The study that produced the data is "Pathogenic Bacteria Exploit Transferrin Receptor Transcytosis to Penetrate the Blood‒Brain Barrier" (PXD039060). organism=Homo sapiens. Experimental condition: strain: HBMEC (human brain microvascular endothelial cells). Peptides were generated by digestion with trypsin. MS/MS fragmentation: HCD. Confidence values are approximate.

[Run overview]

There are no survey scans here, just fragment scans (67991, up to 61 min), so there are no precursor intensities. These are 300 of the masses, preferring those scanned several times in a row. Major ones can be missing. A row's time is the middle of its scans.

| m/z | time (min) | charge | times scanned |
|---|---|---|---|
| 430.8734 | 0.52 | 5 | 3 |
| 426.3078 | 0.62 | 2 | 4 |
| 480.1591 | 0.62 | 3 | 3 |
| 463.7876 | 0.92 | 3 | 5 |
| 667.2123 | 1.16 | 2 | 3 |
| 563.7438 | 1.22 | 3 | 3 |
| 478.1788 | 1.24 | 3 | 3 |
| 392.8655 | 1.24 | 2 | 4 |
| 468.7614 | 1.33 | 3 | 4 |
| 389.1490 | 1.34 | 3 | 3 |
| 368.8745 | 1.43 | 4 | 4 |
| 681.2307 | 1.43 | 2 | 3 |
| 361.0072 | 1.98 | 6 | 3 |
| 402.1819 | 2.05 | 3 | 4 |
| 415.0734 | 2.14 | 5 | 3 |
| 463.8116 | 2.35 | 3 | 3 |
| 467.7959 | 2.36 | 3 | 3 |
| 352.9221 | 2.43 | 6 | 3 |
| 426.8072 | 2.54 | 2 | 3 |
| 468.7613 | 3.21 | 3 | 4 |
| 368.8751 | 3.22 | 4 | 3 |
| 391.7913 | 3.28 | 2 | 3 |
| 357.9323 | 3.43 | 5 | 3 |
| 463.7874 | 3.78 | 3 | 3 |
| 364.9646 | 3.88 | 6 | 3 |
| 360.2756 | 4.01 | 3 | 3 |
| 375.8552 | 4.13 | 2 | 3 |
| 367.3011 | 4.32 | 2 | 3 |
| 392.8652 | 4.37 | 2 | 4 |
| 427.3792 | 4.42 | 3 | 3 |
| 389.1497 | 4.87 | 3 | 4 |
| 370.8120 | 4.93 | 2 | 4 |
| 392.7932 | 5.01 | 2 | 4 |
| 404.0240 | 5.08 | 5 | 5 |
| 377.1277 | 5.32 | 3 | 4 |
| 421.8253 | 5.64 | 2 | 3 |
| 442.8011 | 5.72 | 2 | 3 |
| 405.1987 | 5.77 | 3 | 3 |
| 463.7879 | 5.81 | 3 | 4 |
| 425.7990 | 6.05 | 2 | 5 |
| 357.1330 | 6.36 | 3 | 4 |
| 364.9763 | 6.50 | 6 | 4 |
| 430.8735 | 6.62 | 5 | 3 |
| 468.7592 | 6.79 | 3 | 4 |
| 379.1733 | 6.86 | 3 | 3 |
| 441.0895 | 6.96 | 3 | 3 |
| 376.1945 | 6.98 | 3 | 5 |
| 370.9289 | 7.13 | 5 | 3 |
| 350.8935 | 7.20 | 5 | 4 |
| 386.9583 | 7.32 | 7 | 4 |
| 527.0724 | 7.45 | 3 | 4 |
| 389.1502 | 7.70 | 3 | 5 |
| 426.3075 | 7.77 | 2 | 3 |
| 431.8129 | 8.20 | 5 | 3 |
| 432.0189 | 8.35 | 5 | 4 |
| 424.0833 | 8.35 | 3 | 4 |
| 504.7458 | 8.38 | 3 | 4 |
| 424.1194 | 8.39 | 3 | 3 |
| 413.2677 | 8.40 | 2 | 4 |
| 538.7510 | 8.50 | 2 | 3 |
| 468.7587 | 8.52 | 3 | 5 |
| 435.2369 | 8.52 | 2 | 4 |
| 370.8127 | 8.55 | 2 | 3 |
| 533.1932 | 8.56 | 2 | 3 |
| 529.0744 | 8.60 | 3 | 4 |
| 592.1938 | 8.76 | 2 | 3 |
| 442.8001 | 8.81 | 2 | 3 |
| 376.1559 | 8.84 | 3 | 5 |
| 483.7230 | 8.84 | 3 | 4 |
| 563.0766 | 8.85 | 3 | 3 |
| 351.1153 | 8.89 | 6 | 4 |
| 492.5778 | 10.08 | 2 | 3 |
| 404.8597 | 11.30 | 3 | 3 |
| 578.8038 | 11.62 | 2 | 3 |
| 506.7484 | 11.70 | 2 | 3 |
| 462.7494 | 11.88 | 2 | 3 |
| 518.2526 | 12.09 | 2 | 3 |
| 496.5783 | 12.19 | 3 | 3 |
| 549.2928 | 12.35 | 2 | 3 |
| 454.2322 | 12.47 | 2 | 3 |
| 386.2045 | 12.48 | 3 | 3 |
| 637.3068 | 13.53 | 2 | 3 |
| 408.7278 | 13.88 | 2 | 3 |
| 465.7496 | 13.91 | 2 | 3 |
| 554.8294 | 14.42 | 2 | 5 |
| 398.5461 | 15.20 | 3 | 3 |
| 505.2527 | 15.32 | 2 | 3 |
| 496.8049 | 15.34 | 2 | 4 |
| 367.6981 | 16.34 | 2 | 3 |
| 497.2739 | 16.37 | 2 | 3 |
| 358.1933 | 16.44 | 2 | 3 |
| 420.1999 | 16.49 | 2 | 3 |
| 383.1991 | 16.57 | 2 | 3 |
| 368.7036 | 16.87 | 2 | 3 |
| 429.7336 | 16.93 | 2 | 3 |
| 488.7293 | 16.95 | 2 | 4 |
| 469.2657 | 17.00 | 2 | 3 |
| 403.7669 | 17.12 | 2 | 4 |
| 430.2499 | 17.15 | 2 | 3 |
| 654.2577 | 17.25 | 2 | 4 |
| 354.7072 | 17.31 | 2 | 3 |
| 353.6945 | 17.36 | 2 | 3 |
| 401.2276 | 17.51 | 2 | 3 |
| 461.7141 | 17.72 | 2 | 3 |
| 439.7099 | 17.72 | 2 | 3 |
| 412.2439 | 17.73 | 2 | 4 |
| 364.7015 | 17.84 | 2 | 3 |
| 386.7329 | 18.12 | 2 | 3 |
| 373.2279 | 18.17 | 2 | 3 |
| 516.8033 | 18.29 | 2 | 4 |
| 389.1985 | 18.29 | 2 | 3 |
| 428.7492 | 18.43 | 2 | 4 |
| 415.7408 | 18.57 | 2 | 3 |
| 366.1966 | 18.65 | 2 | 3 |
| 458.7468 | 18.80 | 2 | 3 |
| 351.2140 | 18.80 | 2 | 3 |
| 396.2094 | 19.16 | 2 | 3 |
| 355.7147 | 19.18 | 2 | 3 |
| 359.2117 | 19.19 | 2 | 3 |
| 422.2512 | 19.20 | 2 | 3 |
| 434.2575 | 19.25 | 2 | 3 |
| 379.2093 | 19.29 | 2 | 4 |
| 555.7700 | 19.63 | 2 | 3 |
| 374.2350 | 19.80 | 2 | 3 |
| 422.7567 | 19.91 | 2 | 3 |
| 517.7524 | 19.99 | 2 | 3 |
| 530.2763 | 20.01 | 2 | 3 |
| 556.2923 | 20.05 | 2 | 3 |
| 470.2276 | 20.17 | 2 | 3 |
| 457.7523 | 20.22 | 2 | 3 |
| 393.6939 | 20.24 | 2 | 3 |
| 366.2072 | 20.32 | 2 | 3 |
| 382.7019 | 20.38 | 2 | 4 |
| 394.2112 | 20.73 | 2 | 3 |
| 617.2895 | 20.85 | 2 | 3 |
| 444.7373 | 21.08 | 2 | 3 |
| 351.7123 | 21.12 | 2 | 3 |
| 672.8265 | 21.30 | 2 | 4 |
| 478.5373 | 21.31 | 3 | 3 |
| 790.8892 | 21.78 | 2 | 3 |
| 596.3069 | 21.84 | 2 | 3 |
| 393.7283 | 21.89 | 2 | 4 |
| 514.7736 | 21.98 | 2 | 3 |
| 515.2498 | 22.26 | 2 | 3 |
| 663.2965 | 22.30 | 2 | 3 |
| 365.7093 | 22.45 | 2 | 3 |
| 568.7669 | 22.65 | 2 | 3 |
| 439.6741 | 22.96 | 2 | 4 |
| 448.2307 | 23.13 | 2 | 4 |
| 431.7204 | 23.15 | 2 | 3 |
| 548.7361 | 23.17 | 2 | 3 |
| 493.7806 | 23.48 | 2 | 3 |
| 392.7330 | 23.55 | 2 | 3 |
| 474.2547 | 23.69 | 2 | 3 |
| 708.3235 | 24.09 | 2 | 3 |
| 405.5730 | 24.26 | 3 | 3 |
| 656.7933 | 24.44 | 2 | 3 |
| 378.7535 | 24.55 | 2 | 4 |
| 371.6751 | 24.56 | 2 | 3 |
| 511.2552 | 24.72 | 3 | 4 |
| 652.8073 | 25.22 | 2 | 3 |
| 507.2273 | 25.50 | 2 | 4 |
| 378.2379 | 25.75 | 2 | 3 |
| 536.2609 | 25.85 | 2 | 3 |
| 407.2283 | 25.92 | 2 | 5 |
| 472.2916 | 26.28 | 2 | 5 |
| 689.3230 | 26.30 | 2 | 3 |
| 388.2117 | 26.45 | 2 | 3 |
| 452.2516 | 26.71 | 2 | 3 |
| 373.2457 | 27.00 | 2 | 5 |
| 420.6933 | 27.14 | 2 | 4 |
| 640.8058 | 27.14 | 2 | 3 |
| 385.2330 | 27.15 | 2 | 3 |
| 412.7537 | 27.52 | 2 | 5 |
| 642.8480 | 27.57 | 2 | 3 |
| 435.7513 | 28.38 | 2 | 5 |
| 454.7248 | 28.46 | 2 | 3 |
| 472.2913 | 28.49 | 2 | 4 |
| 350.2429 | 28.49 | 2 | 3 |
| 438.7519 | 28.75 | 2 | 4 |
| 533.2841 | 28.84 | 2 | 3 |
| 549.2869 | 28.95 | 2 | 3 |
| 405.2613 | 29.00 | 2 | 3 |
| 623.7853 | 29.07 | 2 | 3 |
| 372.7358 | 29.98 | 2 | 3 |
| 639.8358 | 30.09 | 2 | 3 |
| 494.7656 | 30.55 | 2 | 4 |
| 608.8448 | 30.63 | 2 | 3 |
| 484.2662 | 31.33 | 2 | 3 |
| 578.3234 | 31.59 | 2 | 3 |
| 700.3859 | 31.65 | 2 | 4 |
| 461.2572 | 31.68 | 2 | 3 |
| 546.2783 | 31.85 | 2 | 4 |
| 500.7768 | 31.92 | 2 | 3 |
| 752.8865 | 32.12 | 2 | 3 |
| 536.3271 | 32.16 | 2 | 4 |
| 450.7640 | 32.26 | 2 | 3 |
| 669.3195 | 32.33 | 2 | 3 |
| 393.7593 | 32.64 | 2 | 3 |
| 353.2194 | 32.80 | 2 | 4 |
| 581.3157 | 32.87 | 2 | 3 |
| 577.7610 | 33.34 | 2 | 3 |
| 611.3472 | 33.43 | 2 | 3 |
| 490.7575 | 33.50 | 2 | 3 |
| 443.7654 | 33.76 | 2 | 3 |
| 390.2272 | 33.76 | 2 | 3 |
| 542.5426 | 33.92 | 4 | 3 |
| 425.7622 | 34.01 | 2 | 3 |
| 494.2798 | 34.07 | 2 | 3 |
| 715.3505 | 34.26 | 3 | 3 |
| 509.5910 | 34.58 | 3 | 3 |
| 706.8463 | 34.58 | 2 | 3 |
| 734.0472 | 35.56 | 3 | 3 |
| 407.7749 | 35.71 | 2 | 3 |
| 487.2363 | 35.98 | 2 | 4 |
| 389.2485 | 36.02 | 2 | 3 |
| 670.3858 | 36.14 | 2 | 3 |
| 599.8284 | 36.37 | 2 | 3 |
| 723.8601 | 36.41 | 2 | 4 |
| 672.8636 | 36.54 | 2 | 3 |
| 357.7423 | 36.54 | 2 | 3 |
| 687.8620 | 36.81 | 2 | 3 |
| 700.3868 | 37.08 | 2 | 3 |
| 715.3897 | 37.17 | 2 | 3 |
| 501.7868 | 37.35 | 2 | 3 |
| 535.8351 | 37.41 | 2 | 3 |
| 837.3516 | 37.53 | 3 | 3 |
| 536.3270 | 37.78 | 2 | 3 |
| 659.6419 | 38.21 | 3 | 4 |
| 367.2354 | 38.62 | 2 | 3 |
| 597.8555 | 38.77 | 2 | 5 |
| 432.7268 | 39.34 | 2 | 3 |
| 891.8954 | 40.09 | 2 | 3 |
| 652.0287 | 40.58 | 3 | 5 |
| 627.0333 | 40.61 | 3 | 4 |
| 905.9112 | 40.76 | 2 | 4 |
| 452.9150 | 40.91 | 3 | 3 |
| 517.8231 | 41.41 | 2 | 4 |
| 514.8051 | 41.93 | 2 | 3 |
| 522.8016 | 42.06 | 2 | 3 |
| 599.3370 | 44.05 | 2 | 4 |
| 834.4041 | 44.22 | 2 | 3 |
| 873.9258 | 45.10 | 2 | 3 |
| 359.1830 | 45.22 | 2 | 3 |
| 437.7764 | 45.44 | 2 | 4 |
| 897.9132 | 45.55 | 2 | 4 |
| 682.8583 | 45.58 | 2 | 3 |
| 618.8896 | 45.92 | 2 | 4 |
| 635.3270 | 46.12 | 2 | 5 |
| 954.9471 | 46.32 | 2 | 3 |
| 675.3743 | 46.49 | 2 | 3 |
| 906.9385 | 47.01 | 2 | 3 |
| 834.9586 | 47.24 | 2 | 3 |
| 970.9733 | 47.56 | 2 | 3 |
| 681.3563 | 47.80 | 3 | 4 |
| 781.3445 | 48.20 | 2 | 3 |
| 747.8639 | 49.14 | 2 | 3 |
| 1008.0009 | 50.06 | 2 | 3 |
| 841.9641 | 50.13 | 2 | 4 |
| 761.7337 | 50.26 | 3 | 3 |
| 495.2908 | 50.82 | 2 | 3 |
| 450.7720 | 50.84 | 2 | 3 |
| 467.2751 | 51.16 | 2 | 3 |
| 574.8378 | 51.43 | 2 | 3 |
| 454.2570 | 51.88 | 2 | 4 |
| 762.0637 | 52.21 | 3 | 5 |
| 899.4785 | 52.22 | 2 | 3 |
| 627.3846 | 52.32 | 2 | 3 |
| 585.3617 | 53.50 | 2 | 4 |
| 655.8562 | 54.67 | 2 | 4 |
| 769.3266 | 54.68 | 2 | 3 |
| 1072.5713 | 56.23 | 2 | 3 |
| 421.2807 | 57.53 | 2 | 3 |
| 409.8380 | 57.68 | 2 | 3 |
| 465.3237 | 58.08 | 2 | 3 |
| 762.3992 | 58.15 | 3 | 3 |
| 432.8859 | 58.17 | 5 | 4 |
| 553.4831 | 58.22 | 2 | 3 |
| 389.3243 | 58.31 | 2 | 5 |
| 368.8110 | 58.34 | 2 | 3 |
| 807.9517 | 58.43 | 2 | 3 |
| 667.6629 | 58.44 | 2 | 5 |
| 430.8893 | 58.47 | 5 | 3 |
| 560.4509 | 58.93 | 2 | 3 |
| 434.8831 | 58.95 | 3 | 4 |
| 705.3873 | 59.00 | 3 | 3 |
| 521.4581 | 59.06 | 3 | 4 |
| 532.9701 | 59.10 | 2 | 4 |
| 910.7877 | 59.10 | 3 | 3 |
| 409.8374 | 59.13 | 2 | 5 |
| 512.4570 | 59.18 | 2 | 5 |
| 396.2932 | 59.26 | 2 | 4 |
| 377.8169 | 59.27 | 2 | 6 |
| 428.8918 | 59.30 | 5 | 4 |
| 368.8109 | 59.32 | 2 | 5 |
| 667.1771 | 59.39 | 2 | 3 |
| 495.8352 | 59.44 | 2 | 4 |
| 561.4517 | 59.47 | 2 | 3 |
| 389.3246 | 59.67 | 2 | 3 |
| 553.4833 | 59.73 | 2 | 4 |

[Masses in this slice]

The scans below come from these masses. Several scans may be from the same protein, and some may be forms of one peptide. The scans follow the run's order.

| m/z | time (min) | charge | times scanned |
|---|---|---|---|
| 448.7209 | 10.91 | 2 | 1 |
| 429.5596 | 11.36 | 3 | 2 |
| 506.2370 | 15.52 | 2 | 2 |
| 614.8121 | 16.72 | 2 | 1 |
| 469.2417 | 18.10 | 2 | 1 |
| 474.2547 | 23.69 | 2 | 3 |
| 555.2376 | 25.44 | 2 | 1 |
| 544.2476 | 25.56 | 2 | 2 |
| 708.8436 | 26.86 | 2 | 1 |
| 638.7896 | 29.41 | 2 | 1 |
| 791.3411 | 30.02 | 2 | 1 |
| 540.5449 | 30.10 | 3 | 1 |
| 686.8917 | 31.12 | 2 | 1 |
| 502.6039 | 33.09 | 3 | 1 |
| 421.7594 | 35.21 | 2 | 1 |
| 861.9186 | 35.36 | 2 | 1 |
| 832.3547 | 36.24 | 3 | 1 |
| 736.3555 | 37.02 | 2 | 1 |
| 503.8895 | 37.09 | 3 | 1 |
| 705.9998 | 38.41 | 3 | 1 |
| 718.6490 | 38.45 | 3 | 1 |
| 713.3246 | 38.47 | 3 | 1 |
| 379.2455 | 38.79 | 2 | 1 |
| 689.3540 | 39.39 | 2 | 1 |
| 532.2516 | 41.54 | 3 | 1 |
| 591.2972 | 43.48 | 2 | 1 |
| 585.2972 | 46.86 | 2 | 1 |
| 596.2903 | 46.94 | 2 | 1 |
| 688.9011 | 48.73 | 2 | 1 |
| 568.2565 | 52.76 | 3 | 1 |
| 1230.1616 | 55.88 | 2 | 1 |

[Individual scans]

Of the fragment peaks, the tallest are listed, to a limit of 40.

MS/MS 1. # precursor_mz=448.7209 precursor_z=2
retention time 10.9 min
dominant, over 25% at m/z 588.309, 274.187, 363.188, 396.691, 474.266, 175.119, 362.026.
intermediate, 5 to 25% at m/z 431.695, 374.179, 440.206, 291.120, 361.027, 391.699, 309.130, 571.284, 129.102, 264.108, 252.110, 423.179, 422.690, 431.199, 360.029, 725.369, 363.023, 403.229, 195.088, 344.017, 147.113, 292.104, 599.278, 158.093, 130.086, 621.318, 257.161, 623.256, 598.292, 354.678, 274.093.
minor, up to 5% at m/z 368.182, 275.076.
Matched peaks: 175.119 = y1; 274.187 = y2; 403.229 = y3; 474.266 = y4; 588.309 = y5; 725.369 = y6; 363.188 = y6++; 391.699 = y7++; 309.130 = b3; 623.256 = b6; 158.093 = y1-NH3; 257.161 = y2-NH3; 571.284 = y5-NH3; 354.678 = y6-NH3++; 291.120 = b3-H2O; 292.104 = b3-NH3; 440.206 = p-NH3++; 195.088 = int. GH; 252.110 = int. HN
Shortlist:
1. NGHNAEVR - 0.99

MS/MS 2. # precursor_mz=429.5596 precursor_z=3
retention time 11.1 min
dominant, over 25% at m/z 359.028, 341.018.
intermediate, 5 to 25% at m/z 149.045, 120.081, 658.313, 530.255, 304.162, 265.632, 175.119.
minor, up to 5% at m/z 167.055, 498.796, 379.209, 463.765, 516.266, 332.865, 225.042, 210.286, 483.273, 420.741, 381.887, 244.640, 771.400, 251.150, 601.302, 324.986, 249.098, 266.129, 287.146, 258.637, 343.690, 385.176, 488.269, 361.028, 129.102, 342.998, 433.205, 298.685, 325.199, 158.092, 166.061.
Matched peaks: 175.119 = y1; 304.162 = y2; 433.205 = y3; 530.255 = y4; 265.632 = y4++; 658.313 = y6; 771.400 = y7; 251.150 = b2; 379.209 = b3; 516.266 = b4; 258.637 = b4++; 343.690 = b6++; 158.092 = y1-NH3; 488.269 = a4
Shortlist:
1. LHQHLGAPEER - 0.99

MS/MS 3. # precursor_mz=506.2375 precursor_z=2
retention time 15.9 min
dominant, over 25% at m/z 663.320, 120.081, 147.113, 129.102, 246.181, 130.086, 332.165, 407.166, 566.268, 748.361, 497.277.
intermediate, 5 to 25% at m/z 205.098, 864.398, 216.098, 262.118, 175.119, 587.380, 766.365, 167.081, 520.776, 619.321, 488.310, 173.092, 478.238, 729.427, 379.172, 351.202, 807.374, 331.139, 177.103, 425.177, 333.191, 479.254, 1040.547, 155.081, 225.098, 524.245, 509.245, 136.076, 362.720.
Matched peaks: 175.119 = y1; 509.245 = y5; 566.268 = y6; 663.320 = y7; 332.165 = y7++; 807.374 = y9; 864.398 = y10; 205.098 = b2; 262.118 = b3; 331.139 = b4-H2O; 177.103 = a2; 120.081 = immonium F; 136.076 = immonium Y
Shortlist:
1. FGGSPGYGGGR - 0.99

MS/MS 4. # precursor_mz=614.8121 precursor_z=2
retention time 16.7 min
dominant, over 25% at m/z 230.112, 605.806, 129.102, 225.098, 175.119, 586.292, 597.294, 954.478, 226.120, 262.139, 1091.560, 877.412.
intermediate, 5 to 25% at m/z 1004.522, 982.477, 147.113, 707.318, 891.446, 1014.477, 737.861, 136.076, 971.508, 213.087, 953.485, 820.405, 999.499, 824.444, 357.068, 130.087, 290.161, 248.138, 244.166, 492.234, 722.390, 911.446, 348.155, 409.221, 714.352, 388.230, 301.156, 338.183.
Matched peaks: 147.113 = y1; 262.139 = y2; 492.234 = y4; 707.318 = y7; 820.405 = y8; 891.446 = y9; 1004.522 = y10; 1091.560 = y11; 225.098 = b2; 338.183 = b3; 409.221 = b4; 290.161 = b6++; 129.102 = y1-H2O; 130.087 = y1-NH3; 605.806 = p-H2O++
Shortlist:
1. HSLALGSATEDK - 0.99

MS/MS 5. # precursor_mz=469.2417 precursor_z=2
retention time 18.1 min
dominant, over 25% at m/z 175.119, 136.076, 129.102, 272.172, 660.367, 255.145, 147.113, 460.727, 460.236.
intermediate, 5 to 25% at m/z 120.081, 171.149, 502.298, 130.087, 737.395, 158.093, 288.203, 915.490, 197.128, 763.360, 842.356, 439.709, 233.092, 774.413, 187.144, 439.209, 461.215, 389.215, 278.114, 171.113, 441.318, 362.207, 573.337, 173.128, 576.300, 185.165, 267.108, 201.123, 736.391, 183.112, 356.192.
Matched peaks: 175.119 = y1; 389.215 = y3; 502.298 = y4; 573.337 = y5; 660.367 = y6; 774.413 = y7; 278.114 = b2; 763.360 = b7; 158.093 = y1-NH3; 460.236 = p-H2O++; 460.727 = p-NH3++; 136.076 = immonium Y
Shortlist:
1. YNSALVDR - 0.99

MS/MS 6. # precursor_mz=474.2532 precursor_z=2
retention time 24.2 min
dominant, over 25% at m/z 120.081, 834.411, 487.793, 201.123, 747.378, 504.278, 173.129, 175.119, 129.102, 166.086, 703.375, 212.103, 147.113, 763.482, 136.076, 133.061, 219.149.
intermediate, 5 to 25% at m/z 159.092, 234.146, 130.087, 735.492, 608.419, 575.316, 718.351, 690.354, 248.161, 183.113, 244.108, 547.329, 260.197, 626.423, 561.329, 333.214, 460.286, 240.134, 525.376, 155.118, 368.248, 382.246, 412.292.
Matched peaks: 147.113 = y1; 234.146 = y2; 333.214 = y3; 504.278 = y5; 690.354 = y6; 747.378 = y7; 834.411 = y8; 201.123 = b2; 129.102 = y1-H2O; 130.087 = y1-NH3; 183.113 = b2-H2O; 240.134 = b3-H2O; 173.129 = a2; 159.092 = immonium W
Shortlist:
1. LSGWGNVSK - 0.99

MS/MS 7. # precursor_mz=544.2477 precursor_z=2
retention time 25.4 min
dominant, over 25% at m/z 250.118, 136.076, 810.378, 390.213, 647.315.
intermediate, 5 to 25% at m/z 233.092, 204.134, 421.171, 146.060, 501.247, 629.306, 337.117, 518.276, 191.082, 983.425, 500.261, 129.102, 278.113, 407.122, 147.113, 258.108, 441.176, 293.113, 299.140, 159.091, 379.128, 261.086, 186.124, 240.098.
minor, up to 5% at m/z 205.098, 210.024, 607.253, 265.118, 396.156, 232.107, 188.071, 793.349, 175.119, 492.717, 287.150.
Matched peaks: 147.113 = y1; 204.134 = y2; 390.213 = y3; 518.276 = y4; 647.315 = y5; 810.378 = y6; 278.113 = b2; 441.176 = b3; 129.102 = y1-H2O; 186.124 = y2-H2O; 500.261 = y4-H2O; 501.247 = y4-NH3; 629.306 = y5-H2O; 793.349 = y6-NH3; 261.086 = b2-NH3; 250.118 = a2; 240.098 = int. EQ-H2O; 258.108 = int. EQ; 265.118 = int. YE-CO; 293.113 = int. YE; 421.171 = int. YEQ; 607.253 = int. YEQW; 136.076 = immonium Y; 159.091 = immonium W
Shortlist:
1. NYYEQWGK - 0.99

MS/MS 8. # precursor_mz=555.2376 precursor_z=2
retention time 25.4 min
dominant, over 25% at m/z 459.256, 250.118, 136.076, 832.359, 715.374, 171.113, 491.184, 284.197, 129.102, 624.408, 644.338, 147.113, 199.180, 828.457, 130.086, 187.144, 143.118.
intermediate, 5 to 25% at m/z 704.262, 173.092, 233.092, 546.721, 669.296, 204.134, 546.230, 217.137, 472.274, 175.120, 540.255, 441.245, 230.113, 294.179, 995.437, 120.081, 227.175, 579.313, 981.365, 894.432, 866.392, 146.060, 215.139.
Relative to scan 7, this peptide measures about 21.98 Da heavier. The peaks in common include that scan's y1 and y2. Shifted by that mass: scan 7's y5 to 669.296, y6 to 832.359.
Matched peaks: 147.113 = y1; 204.134 = y2; 669.296 = y5; 832.359 = y6; 129.102 = y1-H2O; 130.086 = y1-NH3; 250.118 = a2; 546.230 = p-H2O++; 546.721 = p-NH3++; 136.076 = immonium Y
Shortlist:
1. NYYEQWGK with a sodium ion in place of a proton (+21.982 Da); the site is not settled - 0.90

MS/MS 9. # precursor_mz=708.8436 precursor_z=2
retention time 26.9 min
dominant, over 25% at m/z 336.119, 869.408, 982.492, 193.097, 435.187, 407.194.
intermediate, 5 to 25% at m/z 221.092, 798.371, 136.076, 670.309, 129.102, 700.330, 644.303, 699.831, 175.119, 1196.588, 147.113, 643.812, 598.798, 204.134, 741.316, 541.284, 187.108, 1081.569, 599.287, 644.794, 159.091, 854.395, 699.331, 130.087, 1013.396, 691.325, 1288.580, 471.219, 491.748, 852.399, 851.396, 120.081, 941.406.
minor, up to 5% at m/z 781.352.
Matched peaks: none
Shortlist: unknown

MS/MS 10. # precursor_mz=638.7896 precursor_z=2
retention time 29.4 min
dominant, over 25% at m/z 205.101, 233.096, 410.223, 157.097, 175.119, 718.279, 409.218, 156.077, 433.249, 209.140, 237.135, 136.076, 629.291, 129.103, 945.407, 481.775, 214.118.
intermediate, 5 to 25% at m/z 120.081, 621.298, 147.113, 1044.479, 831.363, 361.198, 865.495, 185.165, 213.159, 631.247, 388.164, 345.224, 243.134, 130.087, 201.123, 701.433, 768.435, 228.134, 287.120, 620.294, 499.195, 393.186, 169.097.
Matched peaks: 156.077 = y1; 287.120 = y2; 388.164 = y3; 631.247 = y5; 718.279 = y6; 831.363 = y7; 945.407 = y8; 1044.479 = y9; 233.096 = b2; 499.195 = y4-NH3; 629.291 = b6-NH3; 205.101 = a2
Shortlist:
1. TMVNISDQTMH - 0.99

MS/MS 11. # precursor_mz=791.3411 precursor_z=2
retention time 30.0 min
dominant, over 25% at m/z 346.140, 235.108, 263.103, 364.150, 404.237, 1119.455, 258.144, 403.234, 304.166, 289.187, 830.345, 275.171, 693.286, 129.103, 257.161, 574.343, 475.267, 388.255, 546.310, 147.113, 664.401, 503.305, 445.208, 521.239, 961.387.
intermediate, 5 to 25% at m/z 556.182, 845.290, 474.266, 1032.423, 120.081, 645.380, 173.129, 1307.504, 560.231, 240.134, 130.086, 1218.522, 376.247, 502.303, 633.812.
Matched peaks: 147.113 = y1; 275.171 = y2; 521.239 = y4; 693.286 = y6; 830.345 = y7; 961.387 = y8; 1032.423 = y9; 1119.455 = y10; 560.231 = y10++; 1218.522 = y11; 263.103 = b2; 364.150 = b3; 1307.504 = b12; 129.103 = y1-H2O; 130.086 = y1-NH3; 257.161 = y2-H2O; 258.144 = y2-NH3; 346.140 = b3-H2O; 445.208 = b4-H2O; 235.108 = a2; 120.081 = immonium F
Shortlist:
1. DFTVSAMHGDMDQK - 0.99

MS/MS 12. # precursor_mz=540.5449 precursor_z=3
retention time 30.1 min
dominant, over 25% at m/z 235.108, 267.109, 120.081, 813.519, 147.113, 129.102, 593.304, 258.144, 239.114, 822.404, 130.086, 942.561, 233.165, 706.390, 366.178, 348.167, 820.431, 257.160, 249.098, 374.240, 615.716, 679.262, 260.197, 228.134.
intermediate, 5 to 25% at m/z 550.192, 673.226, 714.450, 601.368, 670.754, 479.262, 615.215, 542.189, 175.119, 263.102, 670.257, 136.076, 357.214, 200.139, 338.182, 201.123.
Matched peaks: 147.113 = y1; 679.262 = y12++; 263.102 = b2; 550.192 = b10++; 615.716 = b11++; 673.226 = b12++; 129.102 = y1-H2O; 130.086 = y1-NH3; 257.160 = y2-H2O; 258.144 = y2-NH3; 670.257 = y12-H2O++; 670.754 = y12-NH3++; 235.108 = a2; 120.081 = immonium F
Shortlist:
1. DFTVSAMHGDMDQK plus a calcium ion in place of two protons (+37.947 Da), site not determined - 0.40

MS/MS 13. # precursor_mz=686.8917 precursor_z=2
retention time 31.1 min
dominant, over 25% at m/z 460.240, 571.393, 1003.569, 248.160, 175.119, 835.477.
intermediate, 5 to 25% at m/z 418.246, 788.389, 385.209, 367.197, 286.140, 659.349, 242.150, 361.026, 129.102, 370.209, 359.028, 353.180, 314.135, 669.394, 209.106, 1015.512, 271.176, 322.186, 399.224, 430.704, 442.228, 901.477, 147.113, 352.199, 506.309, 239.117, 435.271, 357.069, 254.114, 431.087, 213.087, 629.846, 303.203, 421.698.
Matched peaks: 175.119 = y1; 835.477 = y8; 418.246 = y8++; 1003.569 = y10; 242.150 = b2; 370.209 = b3; 352.199 = b3-H2O; 353.180 = b3-NH3
Shortlist:
1. QLQPAPPLAPQGR - 0.60

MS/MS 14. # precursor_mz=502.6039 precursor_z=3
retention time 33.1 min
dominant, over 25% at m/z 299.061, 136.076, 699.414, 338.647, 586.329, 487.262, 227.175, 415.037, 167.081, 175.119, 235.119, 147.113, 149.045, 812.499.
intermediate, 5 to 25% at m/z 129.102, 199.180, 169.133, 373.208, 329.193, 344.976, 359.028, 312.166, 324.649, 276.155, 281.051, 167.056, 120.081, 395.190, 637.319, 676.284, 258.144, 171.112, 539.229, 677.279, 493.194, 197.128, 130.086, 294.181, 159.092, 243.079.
Matched peaks: 175.119 = y1; 329.193 = y3; 487.262 = y5; 586.329 = y6; 699.414 = y7; 812.499 = y8; 312.166 = y3-NH3; 243.079 = b2-NH3; 539.229 = b5-H2O; 676.284 = b6-H2O; 338.647 = b6-H2O++; 395.190 = b7-H2O++; 258.144 = int. VGT
Shortlist:
1. QMEAPHIIVGTPGR - 0.90

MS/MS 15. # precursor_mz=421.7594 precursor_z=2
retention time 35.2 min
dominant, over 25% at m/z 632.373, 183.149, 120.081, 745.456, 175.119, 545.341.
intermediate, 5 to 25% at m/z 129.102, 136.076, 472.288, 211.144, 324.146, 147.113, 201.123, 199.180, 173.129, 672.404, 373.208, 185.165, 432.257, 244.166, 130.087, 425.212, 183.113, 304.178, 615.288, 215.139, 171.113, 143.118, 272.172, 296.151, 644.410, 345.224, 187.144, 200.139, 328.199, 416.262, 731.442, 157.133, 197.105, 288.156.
Matched peaks: 175.119 = y1; 345.224 = y3; 545.341 = y5; 632.373 = y6; 745.456 = y7; 211.144 = b2; 328.199 = y3-NH3; 183.149 = a2; 143.118 = int. LG-CO; 171.113 = int. LG; 173.129 = int. LS-CO; 183.113 = int. LS-H2O; 201.123 = int. LS; 288.156 = int. LSS
Shortlist:
1. PLSSILGR - 0.65
2. PLSERLK - 0.35
More than one sequence is compatible with the scan.

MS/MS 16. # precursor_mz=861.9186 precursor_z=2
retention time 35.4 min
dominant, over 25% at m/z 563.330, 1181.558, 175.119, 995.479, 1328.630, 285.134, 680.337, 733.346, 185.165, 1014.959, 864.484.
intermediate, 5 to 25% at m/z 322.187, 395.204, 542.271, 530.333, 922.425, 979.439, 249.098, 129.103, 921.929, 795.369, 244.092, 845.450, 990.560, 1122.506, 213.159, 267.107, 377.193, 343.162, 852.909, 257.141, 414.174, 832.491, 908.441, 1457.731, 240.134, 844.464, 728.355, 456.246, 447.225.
Matched peaks: 175.119 = y1; 322.187 = y2; 680.337 = y5; 795.369 = y6; 908.441 = y7; 995.479 = y8; 1181.558 = y9; 1328.630 = y10; 733.346 = y11++; 395.204 = b3; 542.271 = b4; 728.355 = b5; 240.134 = b2-H2O; 377.193 = b3-H2O; 852.909 = p-H2O++; 244.092 = int. DQ; 249.098 = int. EH-H2O; 257.141 = int. HF-CO; 267.107 = int. EH; 285.134 = int. HF
Shortlist:
1. KEHFWSIDQTEFR - 0.99

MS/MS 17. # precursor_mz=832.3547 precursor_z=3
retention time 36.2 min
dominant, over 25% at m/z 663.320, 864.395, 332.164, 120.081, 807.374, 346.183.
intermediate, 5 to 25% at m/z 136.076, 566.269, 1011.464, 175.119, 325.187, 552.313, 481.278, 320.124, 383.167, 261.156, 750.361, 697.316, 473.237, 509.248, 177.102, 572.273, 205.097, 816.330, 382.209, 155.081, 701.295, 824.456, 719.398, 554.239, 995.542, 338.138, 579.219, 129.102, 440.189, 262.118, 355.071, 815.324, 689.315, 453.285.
Compared with scan 3, this peptide measures about 1483.58 Da heavier. Shared peaks include that scan's y1, y5, y6, y7, y7++, y9 and y10.
Matched peaks: 175.119 = y1; 346.183 = y4; 509.248 = y5; 566.269 = y6; 663.320 = y7; 332.164 = y7++; 807.374 = y9; 864.395 = y10; 1011.464 = y11; 697.316 = y16++; 205.097 = b2; 262.118 = b3; 579.219 = b6-H2O; 177.102 = a2; 155.081 = int. GP; 320.124 = int. FGD; 383.167 = int. PGGGN; 120.081 = immonium F; 136.076 = immonium Y
Shortlist:
1. GFGDGYNGYGGGPGGGNFGGSPGYGGGR - 0.90

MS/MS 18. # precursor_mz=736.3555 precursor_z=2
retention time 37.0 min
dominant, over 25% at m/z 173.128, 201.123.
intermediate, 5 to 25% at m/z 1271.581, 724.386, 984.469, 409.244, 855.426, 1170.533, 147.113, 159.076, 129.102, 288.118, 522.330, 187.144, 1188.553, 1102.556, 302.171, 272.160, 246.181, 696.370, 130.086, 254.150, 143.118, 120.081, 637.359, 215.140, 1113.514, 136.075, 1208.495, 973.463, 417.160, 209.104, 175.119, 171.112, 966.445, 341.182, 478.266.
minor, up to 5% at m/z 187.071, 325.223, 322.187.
Matched peaks: 147.113 = y1; 246.181 = y2; 409.244 = y3; 522.330 = y4; 637.359 = y5; 724.386 = y6; 855.426 = y7; 984.469 = y8; 1113.514 = y9; 1170.533 = y10; 1271.581 = y11; 201.123 = b2; 302.171 = b3; 129.102 = y1-H2O; 130.086 = y1-NH3; 341.182 = b4-H2O; 173.128 = a2; 159.076 = int. TG; 187.071 = int. GE; 187.144 = int. IT-CO; 215.140 = int. IT; 254.150 = int. ITG-H2O; 272.160 = int. ITG; 288.118 = int. TGE; 417.160 = int. TGEE; 136.075 = immonium Y
Shortlist:
1. SITGEEMSDIYVK - 0.99

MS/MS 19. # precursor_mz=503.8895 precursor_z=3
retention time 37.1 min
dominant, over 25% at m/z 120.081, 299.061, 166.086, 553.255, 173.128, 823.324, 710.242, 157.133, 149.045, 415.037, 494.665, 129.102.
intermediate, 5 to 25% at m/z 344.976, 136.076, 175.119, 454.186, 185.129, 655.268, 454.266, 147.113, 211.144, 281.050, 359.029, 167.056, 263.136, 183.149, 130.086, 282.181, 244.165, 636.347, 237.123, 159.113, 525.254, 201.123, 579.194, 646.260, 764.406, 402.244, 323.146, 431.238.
Matched peaks: 147.113 = y1; 655.268 = y11++; 201.123 = b2; 129.102 = y1-H2O; 130.086 = y1-NH3; 646.260 = y11-H2O++; 173.128 = a2; 136.076 = immonium Y
Shortlist:
1. SITGEEMSDIYVK, carrying a calcium ion in place of two protons (+37.947 Da) at an undetermined site - 0.35

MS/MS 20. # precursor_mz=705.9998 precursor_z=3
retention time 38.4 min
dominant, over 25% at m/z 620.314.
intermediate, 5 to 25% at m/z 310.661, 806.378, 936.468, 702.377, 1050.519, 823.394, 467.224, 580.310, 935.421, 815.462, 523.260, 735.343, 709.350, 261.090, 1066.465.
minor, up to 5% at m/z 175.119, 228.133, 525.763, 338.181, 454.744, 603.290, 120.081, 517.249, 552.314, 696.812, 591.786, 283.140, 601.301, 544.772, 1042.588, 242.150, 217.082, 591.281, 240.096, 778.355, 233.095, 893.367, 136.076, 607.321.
Matched peaks: 175.119 = y1; 338.181 = y2; 523.260 = y4; 620.314 = y5; 310.661 = y5++; 735.343 = y6; 806.378 = y7; 935.421 = y8; 1066.465 = y9; 217.082 = b2; 467.224 = b4; 580.310 = b5; 709.350 = b6; 823.394 = b7; 936.468 = b8; 1050.519 = b9; 525.763 = b9++; 591.281 = b10++; 603.290 = y5-NH3; 517.249 = b9-NH3++; 552.314 = a5; 228.133 = int. NL; 233.095 = int. ME-CO; 261.090 = int. ME; 283.140 = int. PGQ; 136.076 = immonium Y; 591.786 = b10++ M+1
Shortlist:
1. SELHIENLNMEADPGQYR - 0.99

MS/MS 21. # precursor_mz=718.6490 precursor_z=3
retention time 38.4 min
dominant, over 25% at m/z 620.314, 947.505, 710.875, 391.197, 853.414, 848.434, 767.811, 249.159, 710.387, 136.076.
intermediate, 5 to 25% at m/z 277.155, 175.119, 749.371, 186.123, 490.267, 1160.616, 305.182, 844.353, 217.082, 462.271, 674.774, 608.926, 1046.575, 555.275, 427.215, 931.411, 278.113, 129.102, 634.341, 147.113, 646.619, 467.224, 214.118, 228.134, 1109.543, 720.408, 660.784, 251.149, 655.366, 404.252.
Matched peaks: 175.119 = y1; 620.314 = y5; 844.353 = y14++; 608.926 = y15+++; 646.619 = y16+++; 217.082 = b2; 467.224 = b4; 674.774 = b11++; 767.811 = b13++; 136.076 = immonium Y
Shortlist:
1. SELHIENLNMEADPGQYR with a calcium ion in place of two protons (+37.947 Da) (unlocalised) - 0.40

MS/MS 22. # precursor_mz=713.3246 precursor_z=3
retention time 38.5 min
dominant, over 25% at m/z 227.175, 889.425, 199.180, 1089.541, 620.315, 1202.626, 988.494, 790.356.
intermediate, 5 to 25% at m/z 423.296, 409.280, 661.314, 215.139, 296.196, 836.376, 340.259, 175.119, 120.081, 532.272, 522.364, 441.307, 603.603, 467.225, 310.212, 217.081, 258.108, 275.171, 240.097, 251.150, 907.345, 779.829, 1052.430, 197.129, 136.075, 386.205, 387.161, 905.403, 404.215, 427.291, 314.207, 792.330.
Matched peaks: 175.119 = y1; 620.315 = y5; 779.829 = y13++; 836.376 = y14++; 603.603 = y15+++; 217.081 = b2; 467.225 = b4; 136.075 = immonium Y
Shortlist:
1. SELHIENLNMEADPGQYR plus a sodium ion in place of a proton (+21.982 Da), site not determined - 0.40

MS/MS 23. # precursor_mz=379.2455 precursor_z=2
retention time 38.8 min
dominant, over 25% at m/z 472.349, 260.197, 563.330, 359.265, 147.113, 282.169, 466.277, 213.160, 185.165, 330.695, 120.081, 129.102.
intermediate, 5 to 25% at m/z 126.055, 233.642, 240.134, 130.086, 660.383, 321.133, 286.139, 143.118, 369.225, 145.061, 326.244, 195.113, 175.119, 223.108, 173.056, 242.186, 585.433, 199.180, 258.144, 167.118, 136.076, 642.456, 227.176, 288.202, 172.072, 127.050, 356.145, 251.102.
Matched peaks: 147.113 = y1; 260.197 = y2; 359.265 = y3; 472.349 = y4; 585.433 = y5; 642.456 = y6; 173.056 = b2; 286.139 = b3; 129.102 = y1-H2O; 130.086 = y1-NH3; 242.186 = y2-H2O; 145.061 = a2; 258.144 = a3; 326.244 = int. IIV
Shortlist:
1. DGIIVLK - 0.99

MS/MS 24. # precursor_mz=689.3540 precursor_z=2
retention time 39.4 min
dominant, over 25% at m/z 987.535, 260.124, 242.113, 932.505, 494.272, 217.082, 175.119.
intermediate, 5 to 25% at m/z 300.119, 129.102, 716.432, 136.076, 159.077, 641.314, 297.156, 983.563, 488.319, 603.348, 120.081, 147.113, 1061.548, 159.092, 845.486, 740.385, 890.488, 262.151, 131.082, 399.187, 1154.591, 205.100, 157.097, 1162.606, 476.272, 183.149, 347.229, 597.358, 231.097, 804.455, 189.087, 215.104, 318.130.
Matched peaks: 147.113 = y1; 347.229 = y3; 476.272 = y4; 890.488 = y8; 987.535 = y9; 494.272 = y9++; 159.077 = b2; 260.124 = b3; 129.102 = y1-H2O; 242.113 = b3-H2O; 131.082 = a2; 215.104 = int. DV; 300.119 = int. PSD; 399.187 = int. PSDV; 641.314 = int. PSDVLE
Shortlist:
1. SATMPSDVLEVTK - 0.99

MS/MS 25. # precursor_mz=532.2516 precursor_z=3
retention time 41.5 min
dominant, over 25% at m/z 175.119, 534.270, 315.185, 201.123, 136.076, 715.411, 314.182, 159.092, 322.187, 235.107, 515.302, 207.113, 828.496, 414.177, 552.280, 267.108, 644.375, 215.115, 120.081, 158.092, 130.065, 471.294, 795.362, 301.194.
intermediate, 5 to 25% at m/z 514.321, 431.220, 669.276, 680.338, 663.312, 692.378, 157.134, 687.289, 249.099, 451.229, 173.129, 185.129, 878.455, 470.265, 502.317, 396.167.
Compared with scan 16, the neutral mass is about 128.09 Da lighter. Shared peaks include scan 16's y1, y2, y5 and y6. Shifted by that mass: that scan's b3 to 267.108 (b2 here), b4 to 414.177 (b3 here).
Matched peaks: 175.119 = y1; 322.187 = y2; 451.229 = y3; 552.280 = y4; 680.338 = y5; 795.362 = y6; 267.108 = b2; 414.177 = b3; 687.289 = b5; 158.092 = y1-NH3; 534.270 = y4-H2O; 663.312 = y5-NH3; 249.099 = b2-H2O; 396.167 = b3-H2O; 669.276 = b5-H2O; 173.129 = int. SI-CO; 201.123 = int. SI; 120.081 = immonium F; 159.092 = immonium W
Shortlist:
1. EHFWSIDQTEFR - 0.99

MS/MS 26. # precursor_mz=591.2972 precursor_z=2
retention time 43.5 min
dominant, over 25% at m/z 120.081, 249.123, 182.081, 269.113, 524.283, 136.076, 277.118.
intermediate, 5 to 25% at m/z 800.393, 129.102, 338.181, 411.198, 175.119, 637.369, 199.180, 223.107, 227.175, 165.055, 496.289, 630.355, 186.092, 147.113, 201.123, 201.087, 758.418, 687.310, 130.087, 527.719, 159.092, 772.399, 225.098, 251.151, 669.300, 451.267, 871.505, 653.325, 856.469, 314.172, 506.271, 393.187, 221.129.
Matched peaks: 182.081 = y1; 269.113 = y2; 277.118 = b2; 687.310 = b6; 800.393 = b7; 669.300 = b6-H2O; 249.123 = a2; 772.399 = a7; 199.180 = int. LI-CO; 201.123 = int. IS; 225.098 = int. SH; 227.175 = int. LI; 251.151 = int. HL; 338.181 = int. SHL; 411.198 = int. SVSH; 451.267 = int. SHLI; 120.081 = immonium F; 136.076 = immonium Y
Shortlist:
1. FESVSHLISY - 0.99

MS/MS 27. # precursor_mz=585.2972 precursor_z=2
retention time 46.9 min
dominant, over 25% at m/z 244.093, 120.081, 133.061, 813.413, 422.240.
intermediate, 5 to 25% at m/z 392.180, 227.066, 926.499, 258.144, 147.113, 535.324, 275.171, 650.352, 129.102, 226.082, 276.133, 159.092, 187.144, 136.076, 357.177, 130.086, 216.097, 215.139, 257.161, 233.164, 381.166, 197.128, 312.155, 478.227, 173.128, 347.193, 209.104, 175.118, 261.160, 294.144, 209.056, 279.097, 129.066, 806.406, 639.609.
Matched peaks: 147.113 = y1; 275.171 = y2; 422.240 = y3; 535.324 = y4; 650.352 = y5; 813.413 = y6; 926.499 = y7; 244.093 = b2; 357.177 = b3; 129.102 = y1-H2O; 130.086 = y1-NH3; 257.161 = y2-H2O; 258.144 = y2-NH3; 226.082 = b2-H2O; 227.066 = b2-NH3; 216.097 = a2; 233.164 = int. IF-CO; 261.160 = int. IF; 276.133 = int. FQ; 279.097 = int. YD; 392.180 = int. IYD; 120.081 = immonium F; 136.076 = immonium Y
Shortlist:
1. DQIYDIFQK - 0.99

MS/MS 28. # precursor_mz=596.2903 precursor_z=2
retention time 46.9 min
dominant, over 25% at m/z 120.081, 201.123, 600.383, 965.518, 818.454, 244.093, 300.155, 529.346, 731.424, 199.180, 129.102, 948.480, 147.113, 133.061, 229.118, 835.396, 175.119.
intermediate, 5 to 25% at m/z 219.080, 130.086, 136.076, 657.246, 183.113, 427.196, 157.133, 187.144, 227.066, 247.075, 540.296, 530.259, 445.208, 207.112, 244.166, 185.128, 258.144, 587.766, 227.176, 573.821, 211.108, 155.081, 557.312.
Compared with scan 27, this peptide measures about 21.99 Da heavier. Recurring here: that scan's b2 and y1. Shifted by that mass: that scan's y6 to 835.396, y7 to 948.480.
Matched peaks: 147.113 = y1; 835.396 = y6; 948.480 = y7; 244.093 = b2; 657.246 = b5; 129.102 = y1-H2O; 130.086 = y1-NH3; 258.144 = y2-NH3; 530.259 = y8-NH3++; 227.066 = b2-NH3; 120.081 = immonium F; 136.076 = immonium Y
Shortlist:
1. DQIYDIFQK and a sodium ion in place of a proton (+21.982 Da), position not fixed by the fragments - 0.90

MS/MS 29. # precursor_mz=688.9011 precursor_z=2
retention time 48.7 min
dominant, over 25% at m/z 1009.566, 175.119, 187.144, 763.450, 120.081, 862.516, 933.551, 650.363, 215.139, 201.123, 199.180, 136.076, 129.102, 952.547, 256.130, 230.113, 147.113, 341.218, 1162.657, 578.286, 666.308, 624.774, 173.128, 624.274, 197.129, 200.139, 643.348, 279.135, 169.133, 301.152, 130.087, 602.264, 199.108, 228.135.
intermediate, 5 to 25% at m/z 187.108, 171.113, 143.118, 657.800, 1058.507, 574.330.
Matched peaks: 175.119 = y1; 650.363 = y5; 763.450 = y6; 862.516 = y7; 933.551 = y8; 1162.657 = y10; 215.139 = b2; 197.129 = b2-H2O; 187.144 = a2; 301.152 = int. TQA; 120.081 = immonium F
Shortlist:
1. TITQAVIFINTR - 0.50
2. TITQAVIFLNTR - 0.50
These differ only by I and L, which have the same mass.

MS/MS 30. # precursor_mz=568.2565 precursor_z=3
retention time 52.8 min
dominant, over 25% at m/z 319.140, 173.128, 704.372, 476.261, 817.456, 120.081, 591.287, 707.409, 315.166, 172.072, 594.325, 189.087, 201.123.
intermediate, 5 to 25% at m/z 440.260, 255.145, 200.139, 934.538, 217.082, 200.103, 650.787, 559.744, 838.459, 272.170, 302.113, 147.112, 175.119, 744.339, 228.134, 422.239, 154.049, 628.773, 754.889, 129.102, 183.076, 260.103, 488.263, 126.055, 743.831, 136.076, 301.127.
Matched peaks: none
Shortlist: no peptide assigned

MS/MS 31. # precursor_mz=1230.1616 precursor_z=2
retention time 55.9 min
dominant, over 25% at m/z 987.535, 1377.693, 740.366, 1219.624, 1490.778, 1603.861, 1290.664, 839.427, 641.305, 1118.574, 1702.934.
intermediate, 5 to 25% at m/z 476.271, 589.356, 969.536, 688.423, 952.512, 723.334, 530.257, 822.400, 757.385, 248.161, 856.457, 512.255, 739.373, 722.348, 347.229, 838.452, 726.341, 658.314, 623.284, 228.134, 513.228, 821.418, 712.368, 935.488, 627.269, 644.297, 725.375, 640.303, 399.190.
Compared with scan 24, this peptide measures about 1081.62 Da heavier. Shared peaks include that scan's y3, y4 and y9.
Matched peaks: 248.161 = y2; 347.229 = y3; 476.271 = y4; 589.356 = y5; 688.423 = y6; 987.535 = y9; 1118.574 = y10; 1219.624 = y11; 1290.664 = y12; 1377.693 = y13; 1490.778 = y14; 1603.861 = y15; 1702.934 = y16; 228.134 = b2; 530.257 = b5; 658.314 = b6; 757.385 = b7; 856.457 = b8; 969.536 = b9; 513.228 = b5-NH3; 640.303 = b6-H2O; 739.373 = b7-H2O; 839.427 = b8-NH3; 952.512 = b9-NH3; 399.190 = int. PSDV
Shortlist:
1. LNSNTQVVLLSATMPSDVLEVTK - 0.99

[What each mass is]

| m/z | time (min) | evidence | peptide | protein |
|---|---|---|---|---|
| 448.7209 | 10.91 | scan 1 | NGHNAEVR | HNRNPA2B1 |
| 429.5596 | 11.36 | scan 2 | LHQHLGAPEER | MYOF |
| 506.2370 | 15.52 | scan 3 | FGGSPGYGGGR | HNRNPA2B1 |
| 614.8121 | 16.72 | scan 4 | HSLALGSATEDK | NUP188 |
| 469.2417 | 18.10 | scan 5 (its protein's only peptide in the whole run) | YNSALVDR | KIF15 (rests on one peptide) |
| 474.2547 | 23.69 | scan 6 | LSGWGNVSK | GIGYF2 |
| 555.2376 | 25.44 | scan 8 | NYYEQWGK with a sodium ion in place of a proton (+21.982 Da) (unlocalised) | HNRNPA2B1 |
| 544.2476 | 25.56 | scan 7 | NYYEQWGK | HNRNPA2B1 |
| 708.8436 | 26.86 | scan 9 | unassigned | - |
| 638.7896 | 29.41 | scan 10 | TMVNISDQTMH | PLEKHA5 |
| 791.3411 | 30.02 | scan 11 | DFTVSAMHGDMDQK | EIF4A1 |
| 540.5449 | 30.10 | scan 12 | DFTVSAMHGDMDQK and a calcium ion in place of two protons (+37.947 Da), position not fixed by the fragments (only a guess) | EIF4A1, if the peptide is right |
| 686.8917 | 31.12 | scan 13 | QLQPAPPLAPQGR (uncertain) | IRS2, if the peptide is right |
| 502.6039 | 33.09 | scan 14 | QMEAPHIIVGTPGR | EIF4A1 |
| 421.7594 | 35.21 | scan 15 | PLSSILGR (uncertain) | SHC1, if the peptide is right |
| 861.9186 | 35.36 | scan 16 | KEHFWSIDQTEFR | MYOF |
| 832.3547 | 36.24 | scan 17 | GFGDGYNGYGGGPGGGNFGGSPGYGGGR | HNRNPA2B1 |
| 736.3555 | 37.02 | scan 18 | SITGEEMSDIYVK | MYOF |
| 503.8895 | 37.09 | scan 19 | SITGEEMSDIYVK with a calcium ion in place of two protons (+37.947 Da); the site is not settled (only a guess) | MYOF, if the peptide is right |
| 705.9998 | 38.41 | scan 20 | SELHIENLNMEADPGQYR | BSG |
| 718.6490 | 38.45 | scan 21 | SELHIENLNMEADPGQYR and a calcium ion in place of two protons (+37.947 Da), position not fixed by the fragments (only a guess) | BSG, if the peptide is right |
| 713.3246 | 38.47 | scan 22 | SELHIENLNMEADPGQYR + a sodium ion in place of a proton (+21.982 Da) (site open) (only a guess) | BSG, if the peptide is right |
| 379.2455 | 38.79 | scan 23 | DGIIVLK | IGF2R |
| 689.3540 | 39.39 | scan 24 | SATMPSDVLEVTK | EIF4A1 |
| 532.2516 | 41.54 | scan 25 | EHFWSIDQTEFR | MYOF |
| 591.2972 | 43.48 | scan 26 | FESVSHLISY | SHC1 |
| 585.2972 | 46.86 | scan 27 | DQIYDIFQK | EIF4A1 |
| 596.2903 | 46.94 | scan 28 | DQIYDIFQK plus a sodium ion in place of a proton (+21.982 Da), site not determined | EIF4A1 |
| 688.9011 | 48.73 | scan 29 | TITQAVIFINTR (I or L uncertain) | EIF4A1 (or a close relative) |
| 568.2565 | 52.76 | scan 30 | unassigned | - |
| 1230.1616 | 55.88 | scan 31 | LNSNTQVVLLSATMPSDVLEVTK | EIF4A1 |

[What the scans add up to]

- Scans 1, 3, 7, 8 and 17: 4 peptides of Heterogeneous nuclear ribonucleoproteins A2/B1 (HNRNPA2B1, P22626). These scans cover residues 39-46, 178-185 and 239-266 of its 353 residues.
- Scans 2, 16, 18 and 25: 4 peptides of Myoferlin (MYOF, Q9NZM1). These scans cover residues 1716-1726, 1806-1818 and 1866-1878 of its 2061 residues. Scan 19 may belong here too.
- Scans 11, 14, 24, 27, 28, 29 and 31: 6 peptides of Eukaryotic initiation factor 4A-I (EIF4A1, P60842). These scans cover residues 148-161, 194-225, 271-282 and 296-309 of its 406 residues. 1 of the peptides could also come from a close relative. Scan 12 may belong here too.